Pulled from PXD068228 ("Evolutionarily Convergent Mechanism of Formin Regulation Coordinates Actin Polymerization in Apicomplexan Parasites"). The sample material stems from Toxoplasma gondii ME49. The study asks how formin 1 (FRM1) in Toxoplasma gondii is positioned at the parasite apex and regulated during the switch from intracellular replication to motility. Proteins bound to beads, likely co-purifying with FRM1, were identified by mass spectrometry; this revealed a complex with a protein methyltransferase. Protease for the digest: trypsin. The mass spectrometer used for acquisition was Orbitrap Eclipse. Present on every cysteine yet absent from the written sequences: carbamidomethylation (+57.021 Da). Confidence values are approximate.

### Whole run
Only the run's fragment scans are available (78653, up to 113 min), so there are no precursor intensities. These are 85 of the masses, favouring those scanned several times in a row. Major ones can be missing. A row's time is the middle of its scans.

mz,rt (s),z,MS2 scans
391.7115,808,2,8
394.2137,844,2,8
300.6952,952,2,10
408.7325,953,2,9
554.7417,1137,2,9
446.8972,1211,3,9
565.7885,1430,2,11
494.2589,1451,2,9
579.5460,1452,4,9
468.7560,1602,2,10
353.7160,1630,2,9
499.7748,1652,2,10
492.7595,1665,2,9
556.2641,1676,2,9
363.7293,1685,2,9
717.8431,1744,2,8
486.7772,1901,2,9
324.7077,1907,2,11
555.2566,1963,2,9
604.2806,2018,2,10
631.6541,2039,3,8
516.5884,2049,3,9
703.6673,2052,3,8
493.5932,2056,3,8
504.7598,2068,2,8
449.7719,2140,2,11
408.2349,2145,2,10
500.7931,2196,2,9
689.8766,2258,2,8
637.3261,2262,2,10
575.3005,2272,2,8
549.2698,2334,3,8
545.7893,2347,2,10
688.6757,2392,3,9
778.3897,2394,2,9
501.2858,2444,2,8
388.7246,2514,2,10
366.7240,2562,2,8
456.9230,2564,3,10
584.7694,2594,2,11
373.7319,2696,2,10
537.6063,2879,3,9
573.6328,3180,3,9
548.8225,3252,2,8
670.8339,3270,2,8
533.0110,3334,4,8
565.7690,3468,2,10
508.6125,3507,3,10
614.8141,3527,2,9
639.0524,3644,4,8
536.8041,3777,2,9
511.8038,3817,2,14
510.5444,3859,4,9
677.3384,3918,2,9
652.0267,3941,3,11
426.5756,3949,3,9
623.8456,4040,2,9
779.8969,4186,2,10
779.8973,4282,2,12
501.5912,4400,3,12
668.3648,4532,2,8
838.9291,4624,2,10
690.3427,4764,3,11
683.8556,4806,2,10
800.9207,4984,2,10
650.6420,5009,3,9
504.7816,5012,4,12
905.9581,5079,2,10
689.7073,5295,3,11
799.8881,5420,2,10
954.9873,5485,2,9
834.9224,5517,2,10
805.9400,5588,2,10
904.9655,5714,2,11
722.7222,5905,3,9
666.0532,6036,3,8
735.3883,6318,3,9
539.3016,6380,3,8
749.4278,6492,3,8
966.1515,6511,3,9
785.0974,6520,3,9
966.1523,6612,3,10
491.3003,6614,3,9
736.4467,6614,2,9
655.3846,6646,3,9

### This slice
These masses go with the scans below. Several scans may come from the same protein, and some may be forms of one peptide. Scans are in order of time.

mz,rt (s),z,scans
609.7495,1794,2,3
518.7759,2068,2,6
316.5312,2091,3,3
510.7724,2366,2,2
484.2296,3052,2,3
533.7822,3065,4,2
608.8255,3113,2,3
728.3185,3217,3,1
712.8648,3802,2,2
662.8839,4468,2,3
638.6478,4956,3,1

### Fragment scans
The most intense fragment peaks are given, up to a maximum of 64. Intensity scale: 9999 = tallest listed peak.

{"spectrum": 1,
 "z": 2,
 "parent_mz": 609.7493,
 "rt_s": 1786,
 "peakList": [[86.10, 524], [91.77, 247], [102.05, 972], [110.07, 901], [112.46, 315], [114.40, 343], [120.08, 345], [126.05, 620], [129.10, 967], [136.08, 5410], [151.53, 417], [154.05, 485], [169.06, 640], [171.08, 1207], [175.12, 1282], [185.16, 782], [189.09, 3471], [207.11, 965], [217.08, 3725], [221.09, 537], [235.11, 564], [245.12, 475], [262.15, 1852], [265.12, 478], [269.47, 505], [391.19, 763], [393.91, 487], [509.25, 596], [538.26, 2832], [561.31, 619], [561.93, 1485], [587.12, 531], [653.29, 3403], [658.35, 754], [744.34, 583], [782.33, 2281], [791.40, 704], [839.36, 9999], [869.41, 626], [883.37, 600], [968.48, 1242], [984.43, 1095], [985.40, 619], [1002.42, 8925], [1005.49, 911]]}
Peak labels: 175.12 -> y(1) +R, 262.15 -> y(2) +S, 391.19 -> y(3) +E, 538.26 -> y(4) +F, 653.29 -> y(5) +D, 782.33 -> y(6) +E, 839.36 -> y(7) +G, 1002.42 -> y(8) +Y, 217.08 -> b(2) +SE, 245.12 -> y(2)-NH3, 985.40 -> y(8)-NH3, 189.09 -> a(2), 221.09 -> int(YG), 102.05 -> imm. E, 120.08 -> imm. F, 136.08 -> imm. Y
Ranked matches:
- SEYGEDFESR | secure, 99%
Protein: Trypsin domain-containing protein (TGME49_277850, S8GAM6)

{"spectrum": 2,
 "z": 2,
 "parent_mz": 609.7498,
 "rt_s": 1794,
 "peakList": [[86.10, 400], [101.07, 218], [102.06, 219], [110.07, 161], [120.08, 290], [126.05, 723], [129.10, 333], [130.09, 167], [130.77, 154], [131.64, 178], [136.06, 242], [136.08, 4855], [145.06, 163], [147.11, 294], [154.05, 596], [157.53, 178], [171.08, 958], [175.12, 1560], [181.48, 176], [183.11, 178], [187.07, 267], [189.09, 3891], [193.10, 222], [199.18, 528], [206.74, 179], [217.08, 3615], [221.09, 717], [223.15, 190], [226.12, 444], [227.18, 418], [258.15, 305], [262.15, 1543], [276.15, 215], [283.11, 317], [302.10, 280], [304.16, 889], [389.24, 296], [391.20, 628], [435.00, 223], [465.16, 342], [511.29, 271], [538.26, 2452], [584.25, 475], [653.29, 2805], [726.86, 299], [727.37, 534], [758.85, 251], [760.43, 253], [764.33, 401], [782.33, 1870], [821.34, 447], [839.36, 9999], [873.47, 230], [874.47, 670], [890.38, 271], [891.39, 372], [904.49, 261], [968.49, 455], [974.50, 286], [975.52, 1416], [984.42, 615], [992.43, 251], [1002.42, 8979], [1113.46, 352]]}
Same precursor as scan 1 and at about the same time. Recurring here: scan 1's y(1), y(2), y(3), y(4), y(5), y(6), y(7) and y(8).
Peak labels: 175.12 -> y(1) +R, 262.15 -> y(2) +S, 391.20 -> y(3) +E, 538.26 -> y(4) +F, 653.29 -> y(5) +D, 782.33 -> y(6) +E, 839.36 -> y(7) +G, 1002.42 -> y(8) +Y, 217.08 -> b(2) +SE, 764.33 -> y(6)-H2O, 821.34 -> y(7)-H2O, 1113.46 -> y(9)-H2O, 189.09 -> a(2), 187.07 -> int(GE), 193.10 -> int(YG-CO), 221.09 -> int(YG), 302.10 -> int(GED), 465.16 -> int(YGED), 102.06 -> imm. E, 120.08 -> imm. F, 136.08 -> imm. Y
Ranked matches:
- SEYGEDFESR | secure, 99%
Protein: Trypsin domain-containing protein (TGME49_277850, S8GAM6)

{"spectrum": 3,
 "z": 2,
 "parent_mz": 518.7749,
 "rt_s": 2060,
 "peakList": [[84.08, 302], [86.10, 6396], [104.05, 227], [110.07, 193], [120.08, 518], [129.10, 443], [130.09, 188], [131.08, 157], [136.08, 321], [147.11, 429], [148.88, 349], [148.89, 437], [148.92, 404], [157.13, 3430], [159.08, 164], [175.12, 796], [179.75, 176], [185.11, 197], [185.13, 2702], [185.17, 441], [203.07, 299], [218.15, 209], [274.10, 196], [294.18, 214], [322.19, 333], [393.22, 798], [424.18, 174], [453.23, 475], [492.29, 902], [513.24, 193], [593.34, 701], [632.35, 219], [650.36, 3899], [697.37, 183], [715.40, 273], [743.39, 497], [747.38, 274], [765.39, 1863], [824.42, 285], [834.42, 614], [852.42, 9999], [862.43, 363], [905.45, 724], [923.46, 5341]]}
Peak labels: 175.12 -> y(1) +R, 322.19 -> y(2) +F, 393.22 -> y(3) +A, 492.29 -> y(4) +V, 593.34 -> y(5) +T, 650.36 -> y(6) +G, 765.39 -> y(7) +D, 852.42 -> y(8) +S, 923.46 -> y(9) +A, 185.13 -> b(2) +IA, 862.43 -> b(9), 632.35 -> y(6)-H2O, 747.38 -> y(7)-H2O, 834.42 -> y(8)-H2O, 905.45 -> y(9)-H2O, 453.23 -> y(9)-H2O++, 157.13 -> a(2), 131.08 -> int(AS-CO), 159.08 -> int(AS), 203.07 -> int(SD), 86.10 -> imm. L/I, 120.08 -> imm. F
Ranked matches:
- IASDGTVAFR | secure, 99%
Protein: Trypsin domain-containing protein (TGME49_277850, S8GAM6)

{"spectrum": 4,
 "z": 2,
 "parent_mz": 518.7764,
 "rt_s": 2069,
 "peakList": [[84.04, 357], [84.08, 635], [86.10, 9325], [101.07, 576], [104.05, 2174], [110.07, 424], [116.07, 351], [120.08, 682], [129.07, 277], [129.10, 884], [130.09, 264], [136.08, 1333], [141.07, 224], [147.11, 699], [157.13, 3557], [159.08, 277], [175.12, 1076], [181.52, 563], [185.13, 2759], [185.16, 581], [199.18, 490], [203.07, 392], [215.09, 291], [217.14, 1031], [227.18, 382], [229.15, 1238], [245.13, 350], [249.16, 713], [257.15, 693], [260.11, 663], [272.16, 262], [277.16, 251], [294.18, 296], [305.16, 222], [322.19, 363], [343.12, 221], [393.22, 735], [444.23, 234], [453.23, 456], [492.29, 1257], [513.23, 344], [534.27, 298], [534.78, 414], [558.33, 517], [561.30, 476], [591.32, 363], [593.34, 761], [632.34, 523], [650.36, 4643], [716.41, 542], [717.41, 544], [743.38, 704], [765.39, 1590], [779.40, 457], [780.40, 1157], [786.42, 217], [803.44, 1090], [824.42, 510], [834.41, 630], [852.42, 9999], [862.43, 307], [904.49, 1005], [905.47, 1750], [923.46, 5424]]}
Same precursor as scan 3 and at about the same time. The peaks in common include that scan's y(2), y(3), y(4), y(5), y(6), y(7), y(8) and y(9).
Peak labels: 175.12 -> y(1) +R, 322.19 -> y(2) +F, 393.22 -> y(3) +A, 492.29 -> y(4) +V, 593.34 -> y(5) +T, 650.36 -> y(6) +G, 765.39 -> y(7) +D, 852.42 -> y(8) +S, 923.46 -> y(9) +A, 185.13 -> b(2) +IA, 272.16 -> b(3) +S, 862.43 -> b(9), 305.16 -> y(2)-NH3, 632.34 -> y(6)-H2O, 834.41 -> y(8)-H2O, 453.23 -> y(9)-H2O++, 157.13 -> a(2), 141.07 -> int(AS-H2O), 159.08 -> int(AS), 203.07 -> int(SD), 86.10 -> imm. L/I, 120.08 -> imm. F
Ranked matches:
- IASDGTVAFR | secure, 99%
Protein: Trypsin domain-containing protein (TGME49_277850, S8GAM6)

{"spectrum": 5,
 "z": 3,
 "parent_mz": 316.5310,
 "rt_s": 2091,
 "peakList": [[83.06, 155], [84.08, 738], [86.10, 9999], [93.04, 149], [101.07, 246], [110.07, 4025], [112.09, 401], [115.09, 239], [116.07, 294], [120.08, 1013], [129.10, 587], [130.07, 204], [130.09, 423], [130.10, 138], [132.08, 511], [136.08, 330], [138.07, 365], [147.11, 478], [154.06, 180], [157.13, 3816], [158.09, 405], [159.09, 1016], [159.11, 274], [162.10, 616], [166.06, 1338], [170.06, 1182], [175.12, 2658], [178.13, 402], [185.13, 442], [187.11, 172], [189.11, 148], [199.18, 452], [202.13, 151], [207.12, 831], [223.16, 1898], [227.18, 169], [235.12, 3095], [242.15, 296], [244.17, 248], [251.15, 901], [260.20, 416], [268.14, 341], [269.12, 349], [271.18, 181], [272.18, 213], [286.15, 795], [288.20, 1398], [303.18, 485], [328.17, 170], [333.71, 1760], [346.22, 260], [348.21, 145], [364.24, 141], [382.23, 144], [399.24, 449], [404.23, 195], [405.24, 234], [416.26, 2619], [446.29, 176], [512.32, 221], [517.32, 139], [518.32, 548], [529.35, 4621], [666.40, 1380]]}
Peak labels: 175.12 -> y(1) +R, 303.18 -> y(2) +Q, 416.26 -> y(3) +L, 529.35 -> y(4) +I, 666.40 -> y(5) +H, 333.71 -> y(5)++, 382.23 -> y(6)++ +P, 185.13 -> b(2) +AL, 158.09 -> y(1)-NH3, 286.15 -> y(2)-NH3, 399.24 -> y(3)-NH3, 512.32 -> y(4)-NH3, 157.13 -> a(2), 199.18 -> int(IL-CO), 207.12 -> int(PH-CO), 223.16 -> int(HI-CO), 227.18 -> int(IL), 235.12 -> int(PH), 242.15 -> int(LQ), 251.15 -> int(HI), 348.21 -> int(LPH), 364.24 -> int(HIL), 86.10 -> imm. L/I, 101.07 -> imm. Q, 110.07 -> imm. H, 112.09 -> imm. R-NH3
Ranked matches:
- ALPHILQR | secure, 99%
Protein: Trypsin domain-containing protein (TGME49_277850, S8GAM6)

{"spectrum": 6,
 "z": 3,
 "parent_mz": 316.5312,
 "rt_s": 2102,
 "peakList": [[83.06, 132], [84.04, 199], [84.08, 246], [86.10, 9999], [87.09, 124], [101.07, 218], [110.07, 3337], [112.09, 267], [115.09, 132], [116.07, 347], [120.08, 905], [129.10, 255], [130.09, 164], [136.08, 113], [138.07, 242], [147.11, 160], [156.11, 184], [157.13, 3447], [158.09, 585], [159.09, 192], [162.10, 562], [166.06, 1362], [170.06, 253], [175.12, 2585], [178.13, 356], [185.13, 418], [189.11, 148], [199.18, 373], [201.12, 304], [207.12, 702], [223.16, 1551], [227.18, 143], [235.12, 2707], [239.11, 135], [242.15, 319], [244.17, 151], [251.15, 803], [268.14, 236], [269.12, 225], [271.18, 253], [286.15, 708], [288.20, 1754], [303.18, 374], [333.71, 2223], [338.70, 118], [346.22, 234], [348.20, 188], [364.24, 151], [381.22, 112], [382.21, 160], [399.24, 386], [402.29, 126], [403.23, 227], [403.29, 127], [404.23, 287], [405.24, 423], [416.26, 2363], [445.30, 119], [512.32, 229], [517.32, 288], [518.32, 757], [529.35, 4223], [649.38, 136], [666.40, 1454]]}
Same precursor as scan 5 and at about the same time. The peaks in common include scan 5's b(2), y(1), y(2), y(3), y(4), y(5) and y(5)++.
Peak labels: 175.12 -> y(1) +R, 303.18 -> y(2) +Q, 416.26 -> y(3) +L, 529.35 -> y(4) +I, 666.40 -> y(5) +H, 333.71 -> y(5)++, 185.13 -> b(2) +AL, 158.09 -> y(1)-NH3, 286.15 -> y(2)-NH3, 399.24 -> y(3)-NH3, 512.32 -> y(4)-NH3, 649.38 -> y(5)-NH3, 157.13 -> a(2), 199.18 -> int(IL-CO), 207.12 -> int(PH-CO), 223.16 -> int(HI-CO), 227.18 -> int(IL), 235.12 -> int(PH), 242.15 -> int(LQ), 251.15 -> int(HI), 348.20 -> int(LPH), 364.24 -> int(HIL), 84.04 -> imm. Q-NH3, 86.10 -> imm. L/I, 101.07 -> imm. Q, 110.07 -> imm. H, 112.09 -> imm. R-NH3
Ranked matches:
- ALPHILQR | secure, 99%
Protein: Trypsin domain-containing protein (TGME49_277850, S8GAM6)

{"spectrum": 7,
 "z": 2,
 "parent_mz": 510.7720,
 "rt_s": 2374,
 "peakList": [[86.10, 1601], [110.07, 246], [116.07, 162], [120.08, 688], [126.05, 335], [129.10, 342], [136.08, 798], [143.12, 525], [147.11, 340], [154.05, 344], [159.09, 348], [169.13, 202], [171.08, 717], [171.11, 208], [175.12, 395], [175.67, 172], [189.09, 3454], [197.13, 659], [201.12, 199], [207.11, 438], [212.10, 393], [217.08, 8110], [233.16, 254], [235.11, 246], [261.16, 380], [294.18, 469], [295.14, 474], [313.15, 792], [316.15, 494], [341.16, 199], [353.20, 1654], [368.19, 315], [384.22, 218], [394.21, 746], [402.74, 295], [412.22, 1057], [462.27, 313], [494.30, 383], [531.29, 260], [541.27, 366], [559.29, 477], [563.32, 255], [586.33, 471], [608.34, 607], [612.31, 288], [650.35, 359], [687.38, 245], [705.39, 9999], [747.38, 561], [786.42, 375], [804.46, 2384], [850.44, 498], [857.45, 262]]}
Peak labels: 147.11 -> y(1) +K, 294.18 -> y(2) +F, 494.30 -> y(4) +TV, 608.34 -> y(5) +N, 705.39 -> y(6) +P, 353.20 -> y(6)++, 804.46 -> y(7) +V, 402.74 -> y(7)++, 217.08 -> b(2) +SE, 316.15 -> b(3) +V, 129.10 -> y(1)-H2O, 687.38 -> y(6)-H2O, 189.09 -> a(2), 169.13 -> int(VP-CO), 197.13 -> int(VP), 201.12 -> int(TV), 212.10 -> int(PN), 295.14 -> int(PNT-H2O), 313.15 -> int(PNT), 412.22 -> int(VPNT), 559.29 -> int(PNTVF), 120.08 -> imm. F
Ranked matches:
- SEVPNTVFK | secure, 99%
Protein: Trypsin domain-containing protein (TGME49_277850, S8GAM6)

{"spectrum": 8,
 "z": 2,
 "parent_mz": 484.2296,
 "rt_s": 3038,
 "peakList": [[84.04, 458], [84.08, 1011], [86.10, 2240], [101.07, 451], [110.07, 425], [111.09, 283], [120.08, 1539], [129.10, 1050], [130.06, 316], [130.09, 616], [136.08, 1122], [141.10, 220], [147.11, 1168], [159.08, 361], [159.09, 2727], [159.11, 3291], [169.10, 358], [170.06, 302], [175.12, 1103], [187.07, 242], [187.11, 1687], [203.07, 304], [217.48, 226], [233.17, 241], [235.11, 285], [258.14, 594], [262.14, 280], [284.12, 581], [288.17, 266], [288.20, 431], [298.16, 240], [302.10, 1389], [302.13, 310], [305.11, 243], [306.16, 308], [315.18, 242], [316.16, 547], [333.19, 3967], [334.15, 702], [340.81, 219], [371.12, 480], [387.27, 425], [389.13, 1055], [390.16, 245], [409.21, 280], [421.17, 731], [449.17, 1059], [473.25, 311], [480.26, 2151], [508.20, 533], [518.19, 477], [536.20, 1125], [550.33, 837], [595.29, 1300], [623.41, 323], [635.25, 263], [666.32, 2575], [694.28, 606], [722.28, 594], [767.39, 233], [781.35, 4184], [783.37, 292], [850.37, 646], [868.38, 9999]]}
Peak labels: 147.11 -> y(1) +K, 333.19 -> y(2) +W, 480.26 -> y(3) +F, 595.29 -> y(4) +D, 666.32 -> y(5) +A, 781.35 -> y(6) +D, 868.38 -> y(7) +S, 187.11 -> b(2) +VS, 302.13 -> b(3) +D, 129.10 -> y(1)-H2O, 130.09 -> y(1)-NH3, 315.18 -> y(2)-H2O, 316.16 -> y(2)-NH3, 850.37 -> y(7)-H2O, 169.10 -> b(2)-H2O, 284.12 -> b(3)-H2O, 159.11 -> a(2), 159.08 -> int(DA-CO), 187.07 -> int(DA), 203.07 -> int(SD), 302.10 -> int(DAD), 389.13 -> int(SDAD), 449.17 -> int(DADF), 84.08 -> imm. K-NH3, 120.08 -> imm. F, 159.09 -> imm. W
Ranked matches:
- VSDADFWK | secure, 99%
Protein: Trypsin domain-containing protein (TGME49_277850, S8GAM6)

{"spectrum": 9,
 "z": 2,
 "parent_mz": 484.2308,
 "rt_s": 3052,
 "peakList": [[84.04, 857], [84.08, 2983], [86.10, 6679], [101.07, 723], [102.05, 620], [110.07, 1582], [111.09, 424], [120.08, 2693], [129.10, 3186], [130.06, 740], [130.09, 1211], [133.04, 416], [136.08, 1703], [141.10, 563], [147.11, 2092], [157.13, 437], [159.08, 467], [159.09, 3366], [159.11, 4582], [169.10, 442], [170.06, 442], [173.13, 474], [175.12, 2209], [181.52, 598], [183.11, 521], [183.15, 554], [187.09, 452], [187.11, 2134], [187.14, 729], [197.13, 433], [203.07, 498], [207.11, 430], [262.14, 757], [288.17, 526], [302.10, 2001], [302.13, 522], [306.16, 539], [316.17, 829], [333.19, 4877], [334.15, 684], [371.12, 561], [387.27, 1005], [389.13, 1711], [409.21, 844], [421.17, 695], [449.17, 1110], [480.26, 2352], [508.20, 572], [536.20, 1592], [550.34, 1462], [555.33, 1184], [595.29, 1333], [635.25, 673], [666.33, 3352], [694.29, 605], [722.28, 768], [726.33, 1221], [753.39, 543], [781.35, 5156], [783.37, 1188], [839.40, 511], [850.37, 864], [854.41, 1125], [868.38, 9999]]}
Same precursor as scan 8 and at about the same time. The peaks in common include that scan's b(3), y(1), y(2), y(3), y(4), y(5), y(6) and y(7).
Peak labels: 147.11 -> y(1) +K, 333.19 -> y(2) +W, 480.26 -> y(3) +F, 595.29 -> y(4) +D, 666.33 -> y(5) +A, 781.35 -> y(6) +D, 868.38 -> y(7) +S, 187.11 -> b(2) +VS, 302.13 -> b(3) +D, 129.10 -> y(1)-H2O, 130.09 -> y(1)-NH3, 316.17 -> y(2)-NH3, 850.37 -> y(7)-H2O, 169.10 -> b(2)-H2O, 159.11 -> a(2), 203.07 -> int(SD), 302.10 -> int(DAD), 306.16 -> int(FW-CO), 334.15 -> int(FW), 389.13 -> int(SDAD), 449.17 -> int(DADF), 84.08 -> imm. K-NH3, 120.08 -> imm. F, 159.09 -> imm. W
Ranked matches:
- VSDADFWK | secure, 99%
Protein: Trypsin domain-containing protein (TGME49_277850, S8GAM6)

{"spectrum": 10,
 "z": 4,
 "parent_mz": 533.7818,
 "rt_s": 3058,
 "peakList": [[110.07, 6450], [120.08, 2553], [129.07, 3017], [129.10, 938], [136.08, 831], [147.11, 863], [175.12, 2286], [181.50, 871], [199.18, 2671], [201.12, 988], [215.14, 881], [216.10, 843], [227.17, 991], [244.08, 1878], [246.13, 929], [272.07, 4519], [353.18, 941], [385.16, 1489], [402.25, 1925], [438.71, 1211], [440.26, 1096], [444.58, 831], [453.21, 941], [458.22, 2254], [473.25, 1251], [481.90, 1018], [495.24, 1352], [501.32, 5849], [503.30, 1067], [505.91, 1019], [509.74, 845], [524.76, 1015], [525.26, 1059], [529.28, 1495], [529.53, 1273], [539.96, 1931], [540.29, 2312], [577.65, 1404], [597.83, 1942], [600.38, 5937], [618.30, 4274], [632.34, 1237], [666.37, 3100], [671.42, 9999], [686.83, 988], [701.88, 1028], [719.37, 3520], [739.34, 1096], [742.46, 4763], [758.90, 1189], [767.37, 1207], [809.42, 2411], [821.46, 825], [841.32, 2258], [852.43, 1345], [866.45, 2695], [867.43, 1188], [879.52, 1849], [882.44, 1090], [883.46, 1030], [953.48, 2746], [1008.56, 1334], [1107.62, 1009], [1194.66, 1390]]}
Peak labels: 175.12 -> y(1) +R, 402.25 -> y(3) +QV, 501.32 -> y(4) +V, 600.38 -> y(5) +V, 671.42 -> y(6) +A, 742.46 -> y(7) +A, 879.52 -> y(8) +H, 440.26 -> y(8)++, 1008.56 -> y(9) +E, 1107.62 -> y(10) +V, 1194.66 -> y(11) +S, 597.83 -> y(11)++, 666.37 -> y(12)++ +H, 444.58 -> y(12)+++, 701.88 -> y(13)++ +A, 758.90 -> y(14)++ +N, 809.42 -> y(15)++ +T, 539.96 -> y(15)+++, 577.65 -> y(16)+++ +L, 272.07 -> b(2)-NH3, 385.16 -> b(3)-NH3, 618.30 -> b(11)-H2O++, 686.83 -> b(12)-H2O++, 529.28 -> p-H2O++++, 199.18 -> int(LL-CO), 215.14 -> int(LT), 216.10 -> int(TN), 227.17 -> int(LL), 453.21 -> int(HSVE), 110.07 -> imm. H, 529.53 -> p-H2O++++ iso1, 540.29 -> y(15)+++ iso1
Ranked matches:
- QCLLTNAHSVEHAAVVQVR | secure, 99%
Protein: Trypsin domain-containing protein (TGME49_277850, S8GAM6)

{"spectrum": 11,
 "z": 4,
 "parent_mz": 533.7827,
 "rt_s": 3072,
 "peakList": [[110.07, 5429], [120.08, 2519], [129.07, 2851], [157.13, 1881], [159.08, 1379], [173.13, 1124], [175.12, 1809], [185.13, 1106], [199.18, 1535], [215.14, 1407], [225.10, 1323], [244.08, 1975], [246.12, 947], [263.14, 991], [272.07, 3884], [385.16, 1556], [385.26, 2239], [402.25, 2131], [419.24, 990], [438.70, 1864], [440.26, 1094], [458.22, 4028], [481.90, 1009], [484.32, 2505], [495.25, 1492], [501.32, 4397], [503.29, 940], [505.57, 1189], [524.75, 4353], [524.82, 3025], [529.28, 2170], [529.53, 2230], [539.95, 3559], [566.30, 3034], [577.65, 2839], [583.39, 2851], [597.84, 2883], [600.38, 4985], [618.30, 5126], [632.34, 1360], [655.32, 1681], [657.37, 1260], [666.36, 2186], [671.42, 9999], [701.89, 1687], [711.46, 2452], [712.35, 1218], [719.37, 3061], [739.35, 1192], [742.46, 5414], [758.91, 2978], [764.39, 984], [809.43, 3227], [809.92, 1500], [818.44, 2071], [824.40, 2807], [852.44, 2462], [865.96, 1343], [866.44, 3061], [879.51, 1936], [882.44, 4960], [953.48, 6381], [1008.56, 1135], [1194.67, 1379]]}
Same precursor as scan 10 and at about the same time. Shared peaks include that scan's y(11), y(11)++, y(12)++, y(13)++, y(14)++, y(15)++, y(15)+++ and y(16)+++.
Peak labels: 175.12 -> y(1) +R, 402.25 -> y(3) +QV, 501.32 -> y(4) +V, 600.38 -> y(5) +V, 671.42 -> y(6) +A, 742.46 -> y(7) +A, 879.51 -> y(8) +H, 440.26 -> y(8)++, 1008.56 -> y(9) +E, 1194.67 -> y(11) +SV, 597.84 -> y(11)++, 666.36 -> y(12)++ +H, 701.89 -> y(13)++ +A, 758.91 -> y(14)++ +N, 809.43 -> y(15)++ +T, 539.95 -> y(15)+++, 865.96 -> y(16)++ +L, 577.65 -> y(16)+++, 272.07 -> b(2)-NH3, 385.16 -> b(3)-NH3, 712.35 -> b(6)-H2O, 618.30 -> b(11)-H2O++, 529.28 -> p-H2O++++, 529.53 -> p-NH3++++, 215.14 -> int(LT), 225.10 -> int(HS), 110.07 -> imm. H
Ranked matches:
- QCLLTNAHSVEHAAVVQVR | secure, 99%
Protein: Trypsin domain-containing protein (TGME49_277850, S8GAM6)

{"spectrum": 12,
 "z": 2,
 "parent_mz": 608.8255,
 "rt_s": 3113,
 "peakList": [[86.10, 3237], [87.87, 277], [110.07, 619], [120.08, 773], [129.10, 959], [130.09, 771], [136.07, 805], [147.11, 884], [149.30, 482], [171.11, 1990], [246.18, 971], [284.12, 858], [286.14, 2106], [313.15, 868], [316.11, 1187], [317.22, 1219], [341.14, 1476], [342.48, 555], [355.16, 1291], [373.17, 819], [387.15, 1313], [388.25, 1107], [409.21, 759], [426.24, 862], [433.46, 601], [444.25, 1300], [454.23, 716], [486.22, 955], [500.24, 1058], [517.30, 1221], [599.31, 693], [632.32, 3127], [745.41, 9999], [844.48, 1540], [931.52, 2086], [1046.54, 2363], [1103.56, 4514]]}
Peak labels: 147.11 -> y(1) +K, 246.18 -> y(2) +V, 317.22 -> y(3) +A, 388.25 -> y(4) +A, 517.30 -> y(5) +E, 632.32 -> y(6) +D, 745.41 -> y(7) +I, 844.48 -> y(8) +V, 931.52 -> y(9) +S, 1046.54 -> y(10) +D, 1103.56 -> y(11) +G, 171.11 -> b(2) +LG, 286.14 -> b(3) +D, 373.17 -> b(4) +S, 129.10 -> y(1)-H2O, 130.09 -> y(1)-NH3, 355.16 -> b(4)-H2O, 454.23 -> b(5)-H2O, 316.11 -> int(DEA), 387.15 -> int(DEAA), 86.10 -> imm. L/I
Ranked matches:
- LGDSVIDEAAVK | secure, 99%
Protein: Trypsin domain-containing protein (TGME49_277850, S8GAM6)

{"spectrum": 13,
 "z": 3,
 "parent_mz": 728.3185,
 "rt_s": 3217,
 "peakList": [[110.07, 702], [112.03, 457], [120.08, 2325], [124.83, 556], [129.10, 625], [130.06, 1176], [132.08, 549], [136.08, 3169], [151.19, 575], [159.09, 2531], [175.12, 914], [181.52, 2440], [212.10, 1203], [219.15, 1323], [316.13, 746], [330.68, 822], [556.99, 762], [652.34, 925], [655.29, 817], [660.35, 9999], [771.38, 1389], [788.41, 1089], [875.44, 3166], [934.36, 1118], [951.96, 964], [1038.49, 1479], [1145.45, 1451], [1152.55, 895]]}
Peak labels: 175.12 -> y(1) +R, 660.35 -> y(5), 330.68 -> y(5)++, 788.41 -> y(6) +Q, 875.44 -> y(7) +S, 1038.49 -> y(8) +Y, 1152.55 -> y(9) +N, 934.36 -> b(7), 1145.45 -> b(9) +PN, 771.38 -> y(6)-NH3, 219.15 -> a(2), 212.10 -> int(PN), 110.07 -> imm. H, 120.08 -> imm. F, 136.08 -> imm. Y, 159.09 -> imm. W
Ranked matches:
- VFCTHCEPNYSQPWTTR | probable, 90%
Protein: Trypsin domain-containing protein (TGME49_277850, S8GAM6)

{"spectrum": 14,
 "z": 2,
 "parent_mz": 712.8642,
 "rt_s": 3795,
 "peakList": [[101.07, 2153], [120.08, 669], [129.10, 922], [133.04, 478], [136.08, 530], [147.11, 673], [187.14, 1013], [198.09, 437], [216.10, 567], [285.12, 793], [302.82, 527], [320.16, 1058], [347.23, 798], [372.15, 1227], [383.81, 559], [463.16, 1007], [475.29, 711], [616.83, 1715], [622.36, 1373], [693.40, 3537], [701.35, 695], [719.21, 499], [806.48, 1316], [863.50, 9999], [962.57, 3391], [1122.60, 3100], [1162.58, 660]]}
Peak labels: 147.11 -> y(1) +K, 347.23 -> y(3) +SL, 475.29 -> y(4) +Q, 622.36 -> y(5) +F, 693.40 -> y(6) +A, 806.48 -> y(7) +I, 863.50 -> y(8) +G, 962.57 -> y(9) +V, 1122.60 -> y(10) +C, 463.16 -> b(4), 129.10 -> y(1)-H2O, 616.83 -> y(11)-H2O++, 285.12 -> b(3)-H2O, 198.09 -> int(SQ-H2O), 216.10 -> int(SQ), 101.07 -> imm. Q, 120.08 -> imm. F, 133.04 -> imm. C(cam)
Ranked matches:
- SSQCVGIAFQSLK | secure, 99%
Protein: Trypsin domain-containing protein (TGME49_277850, S8GAM6)

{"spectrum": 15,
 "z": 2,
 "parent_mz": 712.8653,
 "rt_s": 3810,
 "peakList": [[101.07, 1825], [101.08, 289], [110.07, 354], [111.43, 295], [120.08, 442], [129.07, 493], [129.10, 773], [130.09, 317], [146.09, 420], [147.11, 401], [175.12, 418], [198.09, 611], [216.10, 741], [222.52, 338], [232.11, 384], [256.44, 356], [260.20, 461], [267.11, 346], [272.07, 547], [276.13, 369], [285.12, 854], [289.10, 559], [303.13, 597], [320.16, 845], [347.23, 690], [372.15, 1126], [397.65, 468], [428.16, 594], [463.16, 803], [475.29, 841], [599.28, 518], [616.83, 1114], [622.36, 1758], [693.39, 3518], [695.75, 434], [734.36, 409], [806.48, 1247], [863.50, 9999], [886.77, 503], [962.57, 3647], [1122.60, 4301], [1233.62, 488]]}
The same precursor as scan 14 and at about the same time. Recurring here: scan 14's y(3), y(4), y(5), y(6), y(7), y(8), y(9) and y(10).
Peak labels: 147.11 -> y(1) +K, 260.20 -> y(2) +L, 347.23 -> y(3) +S, 475.29 -> y(4) +Q, 622.36 -> y(5) +F, 693.39 -> y(6) +A, 806.48 -> y(7) +I, 863.50 -> y(8) +G, 962.57 -> y(9) +V, 1122.60 -> y(10) +C, 303.13 -> b(3) +SSQ, 463.16 -> b(4) +C, 129.10 -> y(1)-H2O, 130.09 -> y(1)-NH3, 1233.62 -> y(11)-NH3, 616.83 -> y(11)-H2O++, 285.12 -> b(3)-H2O, 198.09 -> int(SQ-H2O), 216.10 -> int(SQ), 276.13 -> int(FQ), 289.10 -> int(QC), 101.07 -> imm. Q, 120.08 -> imm. F
Ranked matches:
- SSQCVGIAFQSLK | secure, 99%
Protein: Trypsin domain-containing protein (TGME49_277850, S8GAM6)

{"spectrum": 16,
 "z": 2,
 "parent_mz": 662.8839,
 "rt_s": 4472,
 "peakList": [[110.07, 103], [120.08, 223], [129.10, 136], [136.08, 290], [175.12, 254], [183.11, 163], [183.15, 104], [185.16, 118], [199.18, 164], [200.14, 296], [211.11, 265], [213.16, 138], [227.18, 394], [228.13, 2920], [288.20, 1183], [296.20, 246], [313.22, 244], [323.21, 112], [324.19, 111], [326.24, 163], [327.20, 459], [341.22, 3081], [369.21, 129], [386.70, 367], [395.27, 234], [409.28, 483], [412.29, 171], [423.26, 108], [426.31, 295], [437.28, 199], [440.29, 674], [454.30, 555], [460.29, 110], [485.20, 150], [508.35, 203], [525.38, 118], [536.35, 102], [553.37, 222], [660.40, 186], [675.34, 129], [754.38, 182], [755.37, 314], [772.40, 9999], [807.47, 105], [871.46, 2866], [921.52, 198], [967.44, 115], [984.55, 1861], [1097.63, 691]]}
Peak labels: 175.12 -> y(1) +R, 288.20 -> y(2) +L, 675.34 -> y(6), 772.40 -> y(7) +P, 386.70 -> y(7)++, 871.46 -> y(8) +V, 984.55 -> y(9) +L, 1097.63 -> y(10) +L, 228.13 -> b(2) +LN, 341.22 -> b(3) +L, 454.30 -> b(4) +L, 553.37 -> b(5) +V, 754.38 -> y(7)-H2O, 755.37 -> y(7)-NH3, 211.11 -> b(2)-NH3, 323.21 -> b(3)-H2O, 324.19 -> b(3)-NH3, 437.28 -> b(4)-NH3, 536.35 -> b(5)-NH3, 200.14 -> a(2), 313.22 -> a(3), 426.31 -> a(4), 525.38 -> a(5), 185.16 -> int(LV-CO), 199.18 -> int(LL-CO), 213.16 -> int(LV), 227.18 -> int(LL), 326.24 -> int(LLV), 440.29 -> int(NLLV), 485.20 -> int(PANSD)
Ranked matches:
- LNLLVPANSDLR | secure, 99%
Protein: Trypsin domain-containing protein (TGME49_277850, S8GAM6)

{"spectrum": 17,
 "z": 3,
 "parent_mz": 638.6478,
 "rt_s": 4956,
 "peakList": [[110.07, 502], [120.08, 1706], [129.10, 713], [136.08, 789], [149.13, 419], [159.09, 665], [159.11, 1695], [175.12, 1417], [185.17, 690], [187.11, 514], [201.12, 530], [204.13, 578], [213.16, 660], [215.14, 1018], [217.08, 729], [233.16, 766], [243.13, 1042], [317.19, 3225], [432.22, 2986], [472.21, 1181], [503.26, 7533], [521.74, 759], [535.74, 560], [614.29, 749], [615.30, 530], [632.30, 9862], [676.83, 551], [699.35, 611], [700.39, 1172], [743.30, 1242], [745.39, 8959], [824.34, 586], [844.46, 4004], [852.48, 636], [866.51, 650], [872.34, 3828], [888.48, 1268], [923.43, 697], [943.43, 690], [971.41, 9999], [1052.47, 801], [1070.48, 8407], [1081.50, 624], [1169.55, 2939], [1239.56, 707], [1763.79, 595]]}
Peak labels: 175.12 -> y(1) +R, 317.19 -> y(3) +AA, 432.22 -> y(4) +D, 503.26 -> y(5) +A, 632.30 -> y(6) +E, 745.39 -> y(7) +L, 844.46 -> y(8) +V, 743.30 -> b(6), 872.34 -> b(7) +E, 971.41 -> b(8) +V, 1070.48 -> b(9) +V, 535.74 -> b(9)++, 1169.55 -> b(10) +V, 614.29 -> y(6)-H2O, 1052.47 -> b(9)-H2O, 185.17 -> int(VL-CO), 213.16 -> int(VL), 215.14 -> int(LE-CO), 243.13 -> int(LE), 110.07 -> imm. H, 120.08 -> imm. F
Ranked matches:
- FDLDHDEVVVLEADAAR | secure, 99%
Protein: Trypsin domain-containing protein (TGME49_277850, S8GAM6)

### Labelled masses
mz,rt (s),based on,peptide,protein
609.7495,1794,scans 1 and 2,SEYGEDFESR,Trypsin domain-containing protein (S8GAM6)
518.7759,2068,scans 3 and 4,IASDGTVAFR,Trypsin domain-containing protein (S8GAM6)
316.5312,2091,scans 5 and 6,ALPHILQR,Trypsin domain-containing protein (S8GAM6)
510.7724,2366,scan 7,SEVPNTVFK,Trypsin domain-containing protein (S8GAM6)
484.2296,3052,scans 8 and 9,VSDADFWK,Trypsin domain-containing protein (S8GAM6)
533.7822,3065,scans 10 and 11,QCLLTNAHSVEHAAVVQVR,Trypsin domain-containing protein (S8GAM6)
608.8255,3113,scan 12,LGDSVIDEAAVK,Trypsin domain-containing protein (S8GAM6)
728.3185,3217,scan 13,VFCTHCEPNYSQPWTTR,Trypsin domain-containing protein (S8GAM6)
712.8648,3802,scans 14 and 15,SSQCVGIAFQSLK,Trypsin domain-containing protein (S8GAM6)
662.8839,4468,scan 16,LNLLVPANSDLR,Trypsin domain-containing protein (S8GAM6)
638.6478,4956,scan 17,FDLDHDEVVVLEADAAR,Trypsin domain-containing protein (S8GAM6)

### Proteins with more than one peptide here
- Scans 1, 2, 3, 4, 5, 6, 7, 8, 9, 10, 11, 12, 13, 14, 15, 16 and 17: 11 peptides of Trypsin domain-containing protein (TGME49_277850, S8GAM6). These scans cover residues 263-274, 279-304, 323-341, 367-374, 448-460, 549-558, 598-609, 631-640, 712-728 and 730-737 of its 748 residues.